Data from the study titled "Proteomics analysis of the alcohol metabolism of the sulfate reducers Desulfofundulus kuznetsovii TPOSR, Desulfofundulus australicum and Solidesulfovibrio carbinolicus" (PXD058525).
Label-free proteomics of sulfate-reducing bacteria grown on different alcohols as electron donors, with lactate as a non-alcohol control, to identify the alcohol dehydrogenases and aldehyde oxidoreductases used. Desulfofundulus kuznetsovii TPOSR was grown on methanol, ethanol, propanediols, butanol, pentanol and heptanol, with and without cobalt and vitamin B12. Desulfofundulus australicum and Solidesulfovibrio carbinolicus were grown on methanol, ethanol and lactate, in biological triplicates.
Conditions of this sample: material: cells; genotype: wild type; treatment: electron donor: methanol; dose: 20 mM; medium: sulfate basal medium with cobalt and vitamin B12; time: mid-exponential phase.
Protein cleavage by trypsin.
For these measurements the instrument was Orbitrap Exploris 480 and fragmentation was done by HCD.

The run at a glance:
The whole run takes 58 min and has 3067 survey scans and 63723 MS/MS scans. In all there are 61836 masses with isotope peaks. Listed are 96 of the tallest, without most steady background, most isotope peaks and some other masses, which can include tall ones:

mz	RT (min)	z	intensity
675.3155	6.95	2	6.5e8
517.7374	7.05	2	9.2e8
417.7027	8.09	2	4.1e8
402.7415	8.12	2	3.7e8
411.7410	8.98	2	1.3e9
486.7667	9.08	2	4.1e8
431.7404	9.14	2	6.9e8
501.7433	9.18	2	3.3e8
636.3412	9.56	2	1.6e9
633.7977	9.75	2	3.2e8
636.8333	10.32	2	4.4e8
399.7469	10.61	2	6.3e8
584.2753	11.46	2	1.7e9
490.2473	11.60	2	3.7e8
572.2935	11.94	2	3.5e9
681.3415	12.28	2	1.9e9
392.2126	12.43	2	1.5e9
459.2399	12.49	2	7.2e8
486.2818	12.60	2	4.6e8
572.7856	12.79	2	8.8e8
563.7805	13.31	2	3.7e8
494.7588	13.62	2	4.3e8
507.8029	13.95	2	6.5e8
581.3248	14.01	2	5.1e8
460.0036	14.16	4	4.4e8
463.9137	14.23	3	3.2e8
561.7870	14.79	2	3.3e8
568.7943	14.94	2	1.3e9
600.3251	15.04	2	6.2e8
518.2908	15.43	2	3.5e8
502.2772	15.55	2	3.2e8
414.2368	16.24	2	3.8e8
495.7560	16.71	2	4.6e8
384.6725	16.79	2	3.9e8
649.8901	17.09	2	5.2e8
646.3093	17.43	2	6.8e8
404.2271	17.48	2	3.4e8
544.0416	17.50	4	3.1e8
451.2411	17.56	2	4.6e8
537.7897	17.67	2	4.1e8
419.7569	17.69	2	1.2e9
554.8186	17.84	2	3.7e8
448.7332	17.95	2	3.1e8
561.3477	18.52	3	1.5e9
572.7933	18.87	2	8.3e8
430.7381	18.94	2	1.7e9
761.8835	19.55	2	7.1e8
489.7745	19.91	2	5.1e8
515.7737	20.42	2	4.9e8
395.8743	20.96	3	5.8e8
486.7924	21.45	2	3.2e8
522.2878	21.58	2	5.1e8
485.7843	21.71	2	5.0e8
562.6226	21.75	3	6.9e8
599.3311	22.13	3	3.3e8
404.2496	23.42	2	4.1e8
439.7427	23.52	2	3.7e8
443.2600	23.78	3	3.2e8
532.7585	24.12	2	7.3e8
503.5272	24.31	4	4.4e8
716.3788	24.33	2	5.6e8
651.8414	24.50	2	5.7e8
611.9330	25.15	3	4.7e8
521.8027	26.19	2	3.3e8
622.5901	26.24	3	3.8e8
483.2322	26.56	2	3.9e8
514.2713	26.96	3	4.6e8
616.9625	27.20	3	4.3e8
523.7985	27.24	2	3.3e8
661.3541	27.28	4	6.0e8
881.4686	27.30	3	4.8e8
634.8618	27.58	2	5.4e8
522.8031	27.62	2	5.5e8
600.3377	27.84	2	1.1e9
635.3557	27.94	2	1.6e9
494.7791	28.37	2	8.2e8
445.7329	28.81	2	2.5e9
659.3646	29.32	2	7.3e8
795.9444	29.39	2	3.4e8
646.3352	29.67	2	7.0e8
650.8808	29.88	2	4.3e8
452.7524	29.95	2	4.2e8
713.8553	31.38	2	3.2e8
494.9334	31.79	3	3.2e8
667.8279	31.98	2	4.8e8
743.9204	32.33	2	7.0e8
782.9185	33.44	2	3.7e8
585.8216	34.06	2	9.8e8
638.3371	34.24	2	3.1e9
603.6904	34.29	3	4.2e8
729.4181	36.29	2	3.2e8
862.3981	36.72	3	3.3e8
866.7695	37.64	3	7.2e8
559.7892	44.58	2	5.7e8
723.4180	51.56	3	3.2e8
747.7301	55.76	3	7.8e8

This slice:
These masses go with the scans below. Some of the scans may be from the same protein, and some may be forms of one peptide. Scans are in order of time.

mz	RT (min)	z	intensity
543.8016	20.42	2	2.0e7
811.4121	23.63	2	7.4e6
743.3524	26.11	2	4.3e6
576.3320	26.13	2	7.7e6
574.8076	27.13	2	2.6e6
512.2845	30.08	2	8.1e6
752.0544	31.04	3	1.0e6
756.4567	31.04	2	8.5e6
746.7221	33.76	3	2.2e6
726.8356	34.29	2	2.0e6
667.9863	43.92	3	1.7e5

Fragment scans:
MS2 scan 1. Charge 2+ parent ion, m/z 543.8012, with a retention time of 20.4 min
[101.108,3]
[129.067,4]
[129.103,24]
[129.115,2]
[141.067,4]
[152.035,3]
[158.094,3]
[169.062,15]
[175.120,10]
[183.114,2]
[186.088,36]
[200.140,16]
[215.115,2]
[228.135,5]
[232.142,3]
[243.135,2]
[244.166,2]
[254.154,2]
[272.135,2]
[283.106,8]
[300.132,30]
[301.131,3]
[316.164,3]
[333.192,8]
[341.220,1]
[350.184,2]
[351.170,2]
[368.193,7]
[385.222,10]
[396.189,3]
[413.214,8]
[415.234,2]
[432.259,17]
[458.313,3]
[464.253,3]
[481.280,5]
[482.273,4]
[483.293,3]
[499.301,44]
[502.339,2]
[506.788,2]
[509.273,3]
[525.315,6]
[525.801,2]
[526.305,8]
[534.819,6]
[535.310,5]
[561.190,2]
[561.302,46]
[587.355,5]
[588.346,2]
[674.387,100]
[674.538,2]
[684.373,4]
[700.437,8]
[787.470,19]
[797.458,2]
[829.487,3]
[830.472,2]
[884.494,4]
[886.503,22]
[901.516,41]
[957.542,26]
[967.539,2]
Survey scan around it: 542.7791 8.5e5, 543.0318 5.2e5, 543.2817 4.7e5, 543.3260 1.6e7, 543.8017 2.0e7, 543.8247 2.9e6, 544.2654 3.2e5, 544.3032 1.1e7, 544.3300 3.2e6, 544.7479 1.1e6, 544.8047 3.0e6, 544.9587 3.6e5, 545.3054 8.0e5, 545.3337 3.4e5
Explained peaks: [(175.12, "y1+"), (232.14, "y2+"), (333.19, "y3+"), (432.26, "y4+"), (561.30, "y5+"), (674.39, "y6+"), (787.47, "y7+"), (901.52, "y8+"), (186.09, "b2+"), (300.13, "b3+"), (413.21, "b4+"), (526.31, "b5+"), (215.12, "y2-NH3+"), (316.16, "y3-NH3+"), (415.23, "y4-NH3+"), (884.49, "y8-NH3+"), (169.06, "b2-NH3+"), (283.11, "b3-NH3+"), (396.19, "b4-NH3+"), (509.27, "b5-NH3+"), (158.09, "a2+"), (272.14, "a3+"), (385.22, "a4+"), (228.14, "NI internal"), (243.14, "IE internal"), (341.22, "NII internal"), (129.12, "immonium R")]
Leading candidate: GQNIIEVTGR
Confidence: almost certain
Other contenders: -
Likely co-fragmented peptide: KAGELEAVLR (2+), giving b2+ 200.14, y4+ 458.31, y5+ 587.36, y6+ 700.44, y7+ 829.49, y8+ 886.50, y9+ 957.54

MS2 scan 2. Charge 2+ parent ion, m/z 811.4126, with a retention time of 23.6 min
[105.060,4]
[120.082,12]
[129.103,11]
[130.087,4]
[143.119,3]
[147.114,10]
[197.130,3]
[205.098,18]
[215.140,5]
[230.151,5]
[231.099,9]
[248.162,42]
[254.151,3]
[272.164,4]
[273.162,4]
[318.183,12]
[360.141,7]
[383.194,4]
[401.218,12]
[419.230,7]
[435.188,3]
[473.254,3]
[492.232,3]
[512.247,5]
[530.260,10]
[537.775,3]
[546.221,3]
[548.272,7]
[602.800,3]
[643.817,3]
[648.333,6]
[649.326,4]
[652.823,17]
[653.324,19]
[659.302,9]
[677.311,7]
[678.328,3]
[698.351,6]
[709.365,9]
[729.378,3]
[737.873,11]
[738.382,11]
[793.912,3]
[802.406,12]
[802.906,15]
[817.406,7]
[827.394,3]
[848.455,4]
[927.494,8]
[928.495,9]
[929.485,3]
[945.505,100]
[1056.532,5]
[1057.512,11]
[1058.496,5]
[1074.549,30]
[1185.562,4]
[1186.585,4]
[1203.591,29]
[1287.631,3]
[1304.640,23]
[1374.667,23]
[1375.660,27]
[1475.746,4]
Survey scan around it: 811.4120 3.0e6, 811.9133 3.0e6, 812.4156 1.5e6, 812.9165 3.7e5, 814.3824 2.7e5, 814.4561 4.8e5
Explained peaks: [(147.11, "y1+"), (248.16, "y2+"), (492.23, "y4+"), (648.33, "y5+"), (848.46, "y7+"), (945.51, "y8+"), (473.25, "y8++"), (1074.55, "y9+"), (537.78, "y9++"), (1203.59, "y10+"), (1304.64, "y11+"), (652.82, "y11++"), (709.37, "y12++"), (737.87, "y13++"), (205.10, "b2+"), (318.18, "b3+"), (419.23, "b4+"), (548.27, "b5+"), (677.31, "b6+"), (1374.67, "b12+"), (129.10, "y1-H2O+"), (130.09, "y1-NH3+"), (230.15, "y2-H2O+"), (927.49, "y8-H2O+"), (1056.53, "y9-H2O+"), (1057.51, "y9-NH3+"), (643.82, "y11-H2O++"), (401.22, "b4-H2O+"), (530.26, "b5-H2O+"), (659.30, "b6-H2O+"), (649.33, "a6+"), (802.41, "precursor-H2O++"), (197.13, "LT-H2O internal"), (215.14, "LT internal"), (231.10, "TE internal"), (254.15, "GLT-H2O internal"), (272.16, "GLT internal"), (360.14, "TEE internal"), (698.35, "PSLRED internal"), (120.08, "immonium F"), (653.32, "y11++ iso1"), (802.91, "precursor-H2O++ iso1"), (928.50, "y8-H2O+ iso1"), (1375.66, "b12+ iso1")]
Leading candidate: FGLTEEPSLREDTK
Confidence: almost certain
Other contenders: -

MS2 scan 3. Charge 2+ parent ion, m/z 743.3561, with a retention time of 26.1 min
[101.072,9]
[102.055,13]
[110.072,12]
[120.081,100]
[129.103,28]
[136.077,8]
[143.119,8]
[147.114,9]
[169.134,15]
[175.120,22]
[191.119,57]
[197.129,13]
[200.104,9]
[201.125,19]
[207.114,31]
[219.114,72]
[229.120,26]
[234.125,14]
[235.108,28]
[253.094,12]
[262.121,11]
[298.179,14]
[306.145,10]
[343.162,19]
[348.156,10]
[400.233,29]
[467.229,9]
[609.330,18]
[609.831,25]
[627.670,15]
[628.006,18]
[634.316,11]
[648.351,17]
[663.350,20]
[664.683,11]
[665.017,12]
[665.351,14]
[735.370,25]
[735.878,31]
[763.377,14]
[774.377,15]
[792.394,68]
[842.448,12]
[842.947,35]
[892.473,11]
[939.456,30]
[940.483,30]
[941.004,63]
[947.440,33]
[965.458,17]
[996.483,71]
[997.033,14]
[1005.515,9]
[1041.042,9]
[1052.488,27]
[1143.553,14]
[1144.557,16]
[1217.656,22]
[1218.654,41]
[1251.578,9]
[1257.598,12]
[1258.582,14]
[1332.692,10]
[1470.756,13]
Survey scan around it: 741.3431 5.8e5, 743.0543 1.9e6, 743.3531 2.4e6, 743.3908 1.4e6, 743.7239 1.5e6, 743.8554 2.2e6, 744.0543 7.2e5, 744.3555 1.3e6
Explained peaks: [(175.12, "y1+"), (634.32, "y6+"), (735.37, "y7+"), (792.39, "y8+"), (939.46, "y9+"), (996.48, "y10+"), (1143.55, "y11+"), (1257.60, "y12+"), (229.12, "b2+"), (343.16, "b3+"), (774.38, "y8-H2O+"), (201.13, "a2+"), (262.12, "GFG internal"), (306.15, "FGT internal"), (102.06, "immonium E"), (120.08, "immonium F"), (1144.56, "y11+ iso1")]
Leading candidate: VENFGFGTTSEAAR
Confidence: almost certain
Other contenders: -

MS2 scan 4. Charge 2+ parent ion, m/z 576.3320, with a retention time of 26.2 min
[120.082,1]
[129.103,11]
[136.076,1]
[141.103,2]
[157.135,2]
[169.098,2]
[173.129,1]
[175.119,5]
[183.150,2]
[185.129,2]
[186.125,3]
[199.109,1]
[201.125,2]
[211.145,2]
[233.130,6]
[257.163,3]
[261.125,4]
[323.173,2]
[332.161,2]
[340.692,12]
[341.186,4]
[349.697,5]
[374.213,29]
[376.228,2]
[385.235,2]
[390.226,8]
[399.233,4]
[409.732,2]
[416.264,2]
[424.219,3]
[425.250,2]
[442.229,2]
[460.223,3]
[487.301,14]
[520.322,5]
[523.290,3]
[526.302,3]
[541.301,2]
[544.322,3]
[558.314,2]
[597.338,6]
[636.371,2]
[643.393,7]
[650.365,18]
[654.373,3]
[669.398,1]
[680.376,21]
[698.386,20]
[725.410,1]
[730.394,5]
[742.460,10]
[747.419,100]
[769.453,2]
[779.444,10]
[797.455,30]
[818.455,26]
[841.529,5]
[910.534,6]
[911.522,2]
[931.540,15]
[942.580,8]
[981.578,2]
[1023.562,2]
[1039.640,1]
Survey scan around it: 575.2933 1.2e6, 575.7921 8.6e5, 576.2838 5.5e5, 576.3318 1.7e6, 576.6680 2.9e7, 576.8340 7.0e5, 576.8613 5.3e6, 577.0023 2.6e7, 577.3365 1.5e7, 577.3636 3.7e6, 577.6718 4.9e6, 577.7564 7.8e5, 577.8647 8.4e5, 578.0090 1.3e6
Explained peaks: [(779.44, "y7+"), (390.23, "y7++"), (1023.56, "y9+"), (129.10, "y1-H2O+"), (120.08, "immonium F")]
Leading candidate: KLMESVIGFK
Confidence: about even
Other contenders: -
Likely co-fragmented peptide: AGKPATATVLAPYAQLR (3+), giving y1+ 175.12, b3+ 257.16, y3+ 416.26, b5+ 425.25, y4+ 487.30, b6+ 526.30, b7+ 597.34, y5+ 650.37, b8+ 698.39, y6+ 747.42, b9+ 797.46, y7+ 818.46, b10+ 910.53, y8+ 931.54, b11+ 981.58

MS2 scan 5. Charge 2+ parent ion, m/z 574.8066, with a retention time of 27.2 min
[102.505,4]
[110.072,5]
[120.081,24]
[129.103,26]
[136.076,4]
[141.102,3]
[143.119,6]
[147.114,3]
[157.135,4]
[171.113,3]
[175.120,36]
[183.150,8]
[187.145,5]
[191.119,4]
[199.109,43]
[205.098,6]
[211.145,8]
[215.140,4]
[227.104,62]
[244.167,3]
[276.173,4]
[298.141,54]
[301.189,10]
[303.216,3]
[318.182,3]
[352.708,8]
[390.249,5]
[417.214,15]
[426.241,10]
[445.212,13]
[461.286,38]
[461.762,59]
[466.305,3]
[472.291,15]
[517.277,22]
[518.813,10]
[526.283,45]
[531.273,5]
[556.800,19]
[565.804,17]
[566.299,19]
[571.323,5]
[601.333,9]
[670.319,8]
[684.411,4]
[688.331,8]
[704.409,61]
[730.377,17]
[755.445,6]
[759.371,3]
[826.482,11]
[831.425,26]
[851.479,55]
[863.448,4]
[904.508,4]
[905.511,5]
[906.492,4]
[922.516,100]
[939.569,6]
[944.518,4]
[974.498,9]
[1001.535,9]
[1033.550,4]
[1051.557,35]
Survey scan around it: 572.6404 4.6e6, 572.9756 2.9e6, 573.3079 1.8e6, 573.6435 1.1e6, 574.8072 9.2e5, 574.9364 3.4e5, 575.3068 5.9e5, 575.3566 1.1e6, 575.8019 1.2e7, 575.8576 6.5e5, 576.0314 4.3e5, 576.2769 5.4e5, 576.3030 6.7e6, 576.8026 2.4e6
Against scan 2, this peptide measures about 473.21 Da lighter. Recurring here: scan 2's b2+ and b3+. Shifted by that mass: scan 2's y5+ to 175.12 (y1+ here), y8+ to 472.29 (y4+ here), y9+ to 601.33 (y5+ here), y10+ to 730.38 (y6+ here), y11+ to 831.43 (y7+ here).
Explained peaks: [(175.12, "y1+"), (472.29, "y4+"), (601.33, "y5+"), (730.38, "y6+"), (831.43, "y7+"), (944.52, "y8+"), (1001.54, "y9+"), (205.10, "b2+"), (318.18, "b3+"), (565.80, "precursor-H2O++"), (120.08, "immonium F")]
Leading candidate: FGLTEEPSLR
Confidence: almost certain
Other contenders: -
Likely co-fragmented peptide: LPLAALAAQPGK (2+), giving y1+ 147.11, b2+ 211.15, y3+ 301.19, b5+ 466.31, y6+ 571.32, y7+ 684.41, y8+ 755.45, y9+ 826.48, y10+ 939.57

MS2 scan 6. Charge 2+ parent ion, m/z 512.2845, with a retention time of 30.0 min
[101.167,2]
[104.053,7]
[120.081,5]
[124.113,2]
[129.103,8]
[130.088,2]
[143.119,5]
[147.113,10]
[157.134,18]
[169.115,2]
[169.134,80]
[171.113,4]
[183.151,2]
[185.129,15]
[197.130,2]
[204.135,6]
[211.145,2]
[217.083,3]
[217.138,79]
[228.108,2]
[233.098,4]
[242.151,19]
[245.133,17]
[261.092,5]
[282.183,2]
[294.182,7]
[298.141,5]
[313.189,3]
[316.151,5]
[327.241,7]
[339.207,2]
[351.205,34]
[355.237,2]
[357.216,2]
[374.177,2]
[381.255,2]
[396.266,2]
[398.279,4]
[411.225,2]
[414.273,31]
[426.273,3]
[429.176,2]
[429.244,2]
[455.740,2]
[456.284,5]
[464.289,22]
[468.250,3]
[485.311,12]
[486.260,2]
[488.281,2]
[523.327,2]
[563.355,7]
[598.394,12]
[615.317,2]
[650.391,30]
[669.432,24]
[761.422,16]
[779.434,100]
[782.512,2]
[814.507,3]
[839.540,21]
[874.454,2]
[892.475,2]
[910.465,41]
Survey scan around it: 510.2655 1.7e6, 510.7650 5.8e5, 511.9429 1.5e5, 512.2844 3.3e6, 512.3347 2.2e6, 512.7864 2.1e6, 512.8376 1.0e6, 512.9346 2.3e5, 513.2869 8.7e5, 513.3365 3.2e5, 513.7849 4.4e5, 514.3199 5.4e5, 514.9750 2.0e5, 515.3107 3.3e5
Explained peaks: [(147.11, "y1+"), (294.18, "y2+"), (351.21, "y3+"), (464.29, "y4+"), (563.36, "y5+"), (282.18, "y5++"), (650.39, "y6+"), (779.43, "y7+"), (455.74, "y8++"), (245.13, "b2+"), (374.18, "b3+"), (129.10, "y1-H2O+"), (130.09, "y1-NH3+"), (761.42, "y7-H2O+"), (217.14, "a2+"), (143.12, "IG-CO internal"), (171.11, "IG internal"), (217.08, "ES internal"), (233.10, "ME-CO internal"), (261.09, "ME internal"), (298.14, "ESV-H2O internal"), (316.15, "ESV internal"), (357.22, "SVIG internal"), (104.05, "immonium M"), (120.08, "immonium F")]
Leading candidate: LMESVIGFK
Confidence: almost certain
Other contenders: -
Likely co-fragmented peptide: LAGLALAPIGK (2+), giving b2+ 185.13, y2+ 204.14, b3+ 242.15, b4+ 355.24, y4+ 414.27, b5+ 426.27, y5+ 485.31, y6+ 598.39, y7+ 669.43, y8+ 782.51, y9+ 839.54

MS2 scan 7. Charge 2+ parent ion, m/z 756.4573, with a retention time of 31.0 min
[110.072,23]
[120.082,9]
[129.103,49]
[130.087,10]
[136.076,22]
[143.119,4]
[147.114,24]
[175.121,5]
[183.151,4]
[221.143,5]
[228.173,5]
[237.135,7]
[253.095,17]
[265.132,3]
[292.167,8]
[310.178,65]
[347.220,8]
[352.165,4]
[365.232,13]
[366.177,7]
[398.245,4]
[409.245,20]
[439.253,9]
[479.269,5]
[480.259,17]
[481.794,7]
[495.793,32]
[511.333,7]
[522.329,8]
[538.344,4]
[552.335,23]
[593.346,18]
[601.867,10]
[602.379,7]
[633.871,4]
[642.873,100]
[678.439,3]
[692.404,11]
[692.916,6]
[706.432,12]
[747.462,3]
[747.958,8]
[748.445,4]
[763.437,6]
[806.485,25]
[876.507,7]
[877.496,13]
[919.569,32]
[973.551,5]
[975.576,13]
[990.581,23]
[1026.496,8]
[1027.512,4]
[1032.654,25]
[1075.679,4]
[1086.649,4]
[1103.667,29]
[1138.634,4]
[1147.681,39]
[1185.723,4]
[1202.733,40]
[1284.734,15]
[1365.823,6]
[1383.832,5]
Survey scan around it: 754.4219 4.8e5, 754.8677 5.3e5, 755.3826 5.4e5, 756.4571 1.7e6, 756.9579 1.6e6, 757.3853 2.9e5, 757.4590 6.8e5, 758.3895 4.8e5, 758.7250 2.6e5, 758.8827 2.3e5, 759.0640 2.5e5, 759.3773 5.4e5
Explained peaks: [(147.11, "y1+"), (310.18, "y2+"), (409.25, "y3+"), (522.33, "y4+"), (806.49, "y7+"), (919.57, "y8+"), (1032.65, "y9+"), (1147.68, "y10+"), (1284.73, "y11+"), (642.87, "y11++"), (692.40, "y12++"), (228.17, "b2+"), (365.23, "b3+"), (480.26, "b4+"), (593.35, "b5+"), (706.43, "b6+"), (877.50, "b8+"), (439.25, "b8++"), (990.58, "b9+"), (495.79, "b9++"), (1103.67, "b10+"), (552.34, "b10++"), (1202.73, "b11+"), (601.87, "b11++"), (129.10, "y1-H2O+"), (130.09, "y1-NH3+"), (292.17, "y2-H2O+"), (633.87, "y11-H2O++"), (347.22, "b3-H2O+"), (973.55, "b9-NH3+"), (1086.65, "b10-NH3+"), (1185.72, "b11-NH3+"), (747.46, "precursor-H2O++"), (237.14, "VH internal"), (253.10, "HD internal"), (352.17, "VHD internal"), (366.18, "HDI internal"), (398.25, "ILGN internal"), (110.07, "immonium H"), (136.08, "immonium Y")]
Leading candidate: KVHDILGNLLVYK
Confidence: almost certain
Other contenders: -

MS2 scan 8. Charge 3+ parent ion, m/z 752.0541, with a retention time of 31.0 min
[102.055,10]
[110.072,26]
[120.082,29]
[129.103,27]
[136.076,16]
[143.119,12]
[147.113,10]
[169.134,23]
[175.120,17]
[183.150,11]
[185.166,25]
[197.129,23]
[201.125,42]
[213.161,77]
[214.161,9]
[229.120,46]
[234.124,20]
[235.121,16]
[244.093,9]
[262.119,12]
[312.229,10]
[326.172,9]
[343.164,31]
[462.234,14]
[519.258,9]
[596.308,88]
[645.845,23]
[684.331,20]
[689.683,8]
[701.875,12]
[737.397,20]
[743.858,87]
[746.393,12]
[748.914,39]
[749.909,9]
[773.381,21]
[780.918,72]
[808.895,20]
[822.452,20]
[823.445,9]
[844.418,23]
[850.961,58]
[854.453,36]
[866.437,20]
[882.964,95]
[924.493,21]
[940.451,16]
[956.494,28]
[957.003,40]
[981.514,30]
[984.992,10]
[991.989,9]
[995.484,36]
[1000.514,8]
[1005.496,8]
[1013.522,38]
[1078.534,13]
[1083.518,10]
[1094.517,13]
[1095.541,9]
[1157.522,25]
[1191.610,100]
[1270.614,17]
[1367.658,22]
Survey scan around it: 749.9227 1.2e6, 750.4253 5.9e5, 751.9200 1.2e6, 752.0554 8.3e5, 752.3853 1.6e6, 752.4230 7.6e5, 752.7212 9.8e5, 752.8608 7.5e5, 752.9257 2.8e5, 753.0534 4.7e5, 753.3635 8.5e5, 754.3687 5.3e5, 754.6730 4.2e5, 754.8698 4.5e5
Compared with scan 3, the neutral mass is about 768.44 Da heavier. The peaks in common include scan 3's b2+, b3+ and y1+.
Explained peaks: [(175.12, "y1+"), (701.88, "y13++"), (780.92, "y15++"), (854.45, "y16++"), (882.96, "y17++"), (956.49, "y18++"), (1013.52, "y19++"), (229.12, "b2+"), (343.16, "b3+"), (748.91, "y15-CH4SO++"), (822.45, "y16-CH4SO++"), (850.96, "y17-CH4SO++"), (924.49, "y18-CH4SO++"), (981.51, "y19-CH4SO++"), (866.44, "b17-NH3++"), (201.13, "a2+"), (262.12, "GFG internal"), (102.06, "immonium E"), (120.08, "immonium F"), (957.00, "y18++ iso1")]
Leading candidate: VENFGFGTTSEAARPALM(ox)ALR
Confidence: highly likely
Other contenders: -

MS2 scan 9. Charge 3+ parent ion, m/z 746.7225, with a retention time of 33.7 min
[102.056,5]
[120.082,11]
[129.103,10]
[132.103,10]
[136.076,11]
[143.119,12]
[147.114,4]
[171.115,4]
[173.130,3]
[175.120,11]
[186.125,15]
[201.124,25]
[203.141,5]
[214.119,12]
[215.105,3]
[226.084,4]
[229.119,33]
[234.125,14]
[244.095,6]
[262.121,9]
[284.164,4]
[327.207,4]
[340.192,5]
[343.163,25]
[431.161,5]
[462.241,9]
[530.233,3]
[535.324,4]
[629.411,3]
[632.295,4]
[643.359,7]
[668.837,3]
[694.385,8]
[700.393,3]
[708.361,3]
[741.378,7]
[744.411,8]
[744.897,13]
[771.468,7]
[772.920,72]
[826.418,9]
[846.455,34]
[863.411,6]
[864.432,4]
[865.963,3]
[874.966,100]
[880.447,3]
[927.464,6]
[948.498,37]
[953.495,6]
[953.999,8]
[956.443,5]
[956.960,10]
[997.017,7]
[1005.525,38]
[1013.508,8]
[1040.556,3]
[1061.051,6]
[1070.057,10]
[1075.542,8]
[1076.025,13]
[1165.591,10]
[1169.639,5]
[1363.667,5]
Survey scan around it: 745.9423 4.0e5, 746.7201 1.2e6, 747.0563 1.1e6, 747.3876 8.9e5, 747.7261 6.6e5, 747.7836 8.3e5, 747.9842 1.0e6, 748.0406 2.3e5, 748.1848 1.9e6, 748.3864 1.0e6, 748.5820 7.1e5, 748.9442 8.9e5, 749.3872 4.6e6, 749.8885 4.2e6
Relative to scan 8, the neutral mass is about 15.99 Da lighter. Recurring here: that scan's b2+, b3+ and y1+. Shifted by that mass, divided by the ion's charge: that scan's y15++ to 772.92, y16++ to 846.46, y17++ to 874.97, y18++ to 948.50, y19++ to 1005.53.
Explained peaks: [(175.12, "y1+"), (771.47, "y7+"), (535.32, "y10++"), (643.36, "y12++"), (744.41, "y14++"), (772.92, "y15++"), (846.46, "y16++"), (874.97, "y17++"), (948.50, "y18++"), (1005.53, "y19++"), (1070.06, "y20++"), (229.12, "b2+"), (343.16, "b3+"), (865.96, "y17-H2O++"), (997.02, "y19-NH3++"), (1061.05, "y20-H2O++"), (530.23, "b5-NH3+"), (201.12, "a2+"), (226.08, "EN-H2O internal"), (234.13, "NF-CO internal"), (244.10, "EN internal"), (262.12, "NF internal"), (102.06, "immonium E"), (120.08, "immonium F")]
Leading candidate: VENFGFGTTSEAARPALMALR
Confidence: almost certain
Other contenders: -

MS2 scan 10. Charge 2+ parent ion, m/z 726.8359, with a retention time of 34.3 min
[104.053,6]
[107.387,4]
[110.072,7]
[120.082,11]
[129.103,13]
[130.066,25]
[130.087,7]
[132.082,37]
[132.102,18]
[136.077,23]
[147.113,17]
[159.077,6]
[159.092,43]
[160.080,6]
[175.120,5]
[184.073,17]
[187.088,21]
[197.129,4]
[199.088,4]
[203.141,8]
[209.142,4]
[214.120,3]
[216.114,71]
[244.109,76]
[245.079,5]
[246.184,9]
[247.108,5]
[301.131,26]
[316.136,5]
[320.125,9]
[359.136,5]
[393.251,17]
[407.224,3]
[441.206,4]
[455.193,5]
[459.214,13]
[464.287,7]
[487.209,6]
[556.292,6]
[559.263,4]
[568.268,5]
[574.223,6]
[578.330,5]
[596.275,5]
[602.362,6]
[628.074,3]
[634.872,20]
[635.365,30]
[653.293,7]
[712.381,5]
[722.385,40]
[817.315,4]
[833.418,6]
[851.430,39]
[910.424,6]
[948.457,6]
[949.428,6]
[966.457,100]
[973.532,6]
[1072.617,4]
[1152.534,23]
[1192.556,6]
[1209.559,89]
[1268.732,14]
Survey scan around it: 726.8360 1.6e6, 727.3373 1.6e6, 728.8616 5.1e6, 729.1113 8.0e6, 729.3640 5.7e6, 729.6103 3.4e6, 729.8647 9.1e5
Explained peaks: [(147.11, "y1+"), (246.18, "y2+"), (393.25, "y3+"), (464.29, "y4+"), (578.33, "y5+"), (722.39, "y7+"), (851.43, "y8+"), (966.46, "y9+"), (1152.53, "y10+"), (1209.56, "y11+"), (244.11, "b2+"), (301.13, "b3+"), (487.21, "b4+"), (129.10, "y1-H2O+"), (130.09, "y1-NH3+"), (833.42, "y8-H2O+"), (948.46, "y9-H2O+"), (949.43, "y9-NH3+"), (596.28, "y11-H2O++"), (216.11, "a2+"), (459.21, "a4+"), (245.08, "DE internal"), (359.14, "GWD internal"), (120.08, "immonium F"), (159.09, "immonium W")]
Leading candidate: GWGWDESGNAFVK
Confidence: almost certain
Other contenders: -
Likely co-fragmented peptide: FGDYLASGVPVVSNAVGEIKR (3+), giving y1+ 175.12, b3+ 320.13, y5+ 602.36, y10+ 1072.62, y12+ 1268.73

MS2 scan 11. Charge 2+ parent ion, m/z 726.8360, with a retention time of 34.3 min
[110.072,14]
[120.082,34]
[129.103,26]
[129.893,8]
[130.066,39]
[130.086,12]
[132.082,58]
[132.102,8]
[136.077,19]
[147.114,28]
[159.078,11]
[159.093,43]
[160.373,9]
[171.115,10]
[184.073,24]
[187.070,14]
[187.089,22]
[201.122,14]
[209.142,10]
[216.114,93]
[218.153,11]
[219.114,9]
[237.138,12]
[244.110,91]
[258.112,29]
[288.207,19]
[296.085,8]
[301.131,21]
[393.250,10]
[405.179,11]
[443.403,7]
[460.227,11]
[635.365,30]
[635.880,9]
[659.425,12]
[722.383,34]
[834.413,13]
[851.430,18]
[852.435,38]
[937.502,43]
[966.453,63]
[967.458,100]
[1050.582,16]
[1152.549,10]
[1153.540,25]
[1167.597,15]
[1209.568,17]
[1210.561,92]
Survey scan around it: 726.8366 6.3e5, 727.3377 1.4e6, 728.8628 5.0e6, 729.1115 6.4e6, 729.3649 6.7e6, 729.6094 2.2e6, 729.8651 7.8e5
Same precursor as scan 10 and at about the same time. The peaks in common include that scan's b3+, y1+, y3+, y7+, y8+, y9+, y10+ and y11+.
Explained peaks: [(147.11, "y1+"), (393.25, "y3+"), (635.37, "y6+"), (722.38, "y7+"), (851.43, "y8+"), (966.45, "y9+"), (1152.55, "y10+"), (1209.57, "y11+"), (244.11, "b2+"), (301.13, "b3+"), (129.10, "y1-H2O+"), (130.09, "y1-NH3+"), (834.41, "y8-NH3+"), (216.11, "a2+"), (120.08, "immonium F"), (159.09, "immonium W")]
Leading candidate: GWGWDESGNAFVK
Confidence: almost certain
Other contenders: -

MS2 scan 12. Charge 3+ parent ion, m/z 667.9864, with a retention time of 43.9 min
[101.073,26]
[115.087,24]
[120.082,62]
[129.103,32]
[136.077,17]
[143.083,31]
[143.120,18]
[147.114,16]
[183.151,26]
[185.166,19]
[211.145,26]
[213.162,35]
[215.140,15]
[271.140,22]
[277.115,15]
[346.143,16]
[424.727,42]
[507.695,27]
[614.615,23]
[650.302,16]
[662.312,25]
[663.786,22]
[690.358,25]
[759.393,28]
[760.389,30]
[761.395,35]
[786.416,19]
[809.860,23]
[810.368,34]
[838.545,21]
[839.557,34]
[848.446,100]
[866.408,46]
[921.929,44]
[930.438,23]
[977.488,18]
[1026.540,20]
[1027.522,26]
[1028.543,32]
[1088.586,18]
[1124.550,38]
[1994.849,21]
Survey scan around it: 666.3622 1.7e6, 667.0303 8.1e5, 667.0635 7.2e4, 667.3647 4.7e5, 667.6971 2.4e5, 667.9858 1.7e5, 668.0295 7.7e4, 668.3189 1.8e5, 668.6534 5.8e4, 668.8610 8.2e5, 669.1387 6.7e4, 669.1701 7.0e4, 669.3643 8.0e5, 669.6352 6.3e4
Explained peaks: [(147.11, "y1+"), (809.86, "y14++"), (866.41, "y15++"), (930.44, "y16++"), (143.08, "b2+"), (271.14, "b3+"), (129.10, "y1-H2O+"), (786.42, "y7-H2O+"), (921.93, "y16-NH3++"), (115.09, "a2+"), (662.31, "precursor-NH3+++"), (101.07, "immonium Q"), (136.08, "immonium Y"), (810.37, "y14++ iso1")]
Leading candidate: AAQINAYDELAQVMIGEK with a potassium ion in place of a proton (+37.956 Da) (unlocalised)
Confidence: less likely
Other contenders: -

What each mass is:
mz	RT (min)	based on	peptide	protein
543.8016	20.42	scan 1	GQNIIEVTGR	Flagellar assembly protein T C-terminal domain-containing protein (A0A4P6HGC6)
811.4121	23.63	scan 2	FGLTEEPSLREDTK	Flagellar assembly protein T C-terminal domain-containing protein (A0A4P6HGC6)
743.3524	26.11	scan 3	VENFGFGTTSEAAR	Flagellar assembly protein T C-terminal domain-containing protein (A0A4P6HGC6)
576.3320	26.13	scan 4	KLMESVIGFK (only a guess)	Flagellar assembly protein T C-terminal domain-containing protein (A0A4P6HGC6), if the peptide is right
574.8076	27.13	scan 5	FGLTEEPSLR	Flagellar assembly protein T C-terminal domain-containing protein (A0A4P6HGC6)
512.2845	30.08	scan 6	LMESVIGFK	Flagellar assembly protein T C-terminal domain-containing protein (A0A4P6HGC6)
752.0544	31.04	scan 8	VENFGFGTTSEAARPALM(ox)ALR	Flagellar assembly protein T C-terminal domain-containing protein (A0A4P6HGC6)
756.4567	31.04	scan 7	KVHDILGNLLVYK	Flagellar assembly protein T C-terminal domain-containing protein (A0A4P6HGC6)
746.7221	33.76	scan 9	VENFGFGTTSEAARPALMALR	Flagellar assembly protein T C-terminal domain-containing protein (A0A4P6HGC6)
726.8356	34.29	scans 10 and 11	GWGWDESGNAFVK	Flagellar assembly protein T C-terminal domain-containing protein (A0A4P6HGC6)
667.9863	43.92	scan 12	AAQINAYDELAQVMIGEK, carrying a potassium ion in place of a proton (+37.956 Da) at an undetermined site (only a guess)	Flagellar assembly protein T C-terminal domain-containing protein (A0A4P6HGC6), if the peptide is right

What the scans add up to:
- Scans 1, 2, 3, 5, 6, 7, 8, 9, 10 and 11: 8 peptides of Flagellar assembly protein T C-terminal domain-containing protein (C3Y92_02575, A0A4P6HGC6, Solidesulfovibrio carbinolicus). These scans cover residues 41-49, 56-69, 117-137, 196-208 and 215-237 of its 275 residues. Scans 4 and 12 may belong here too.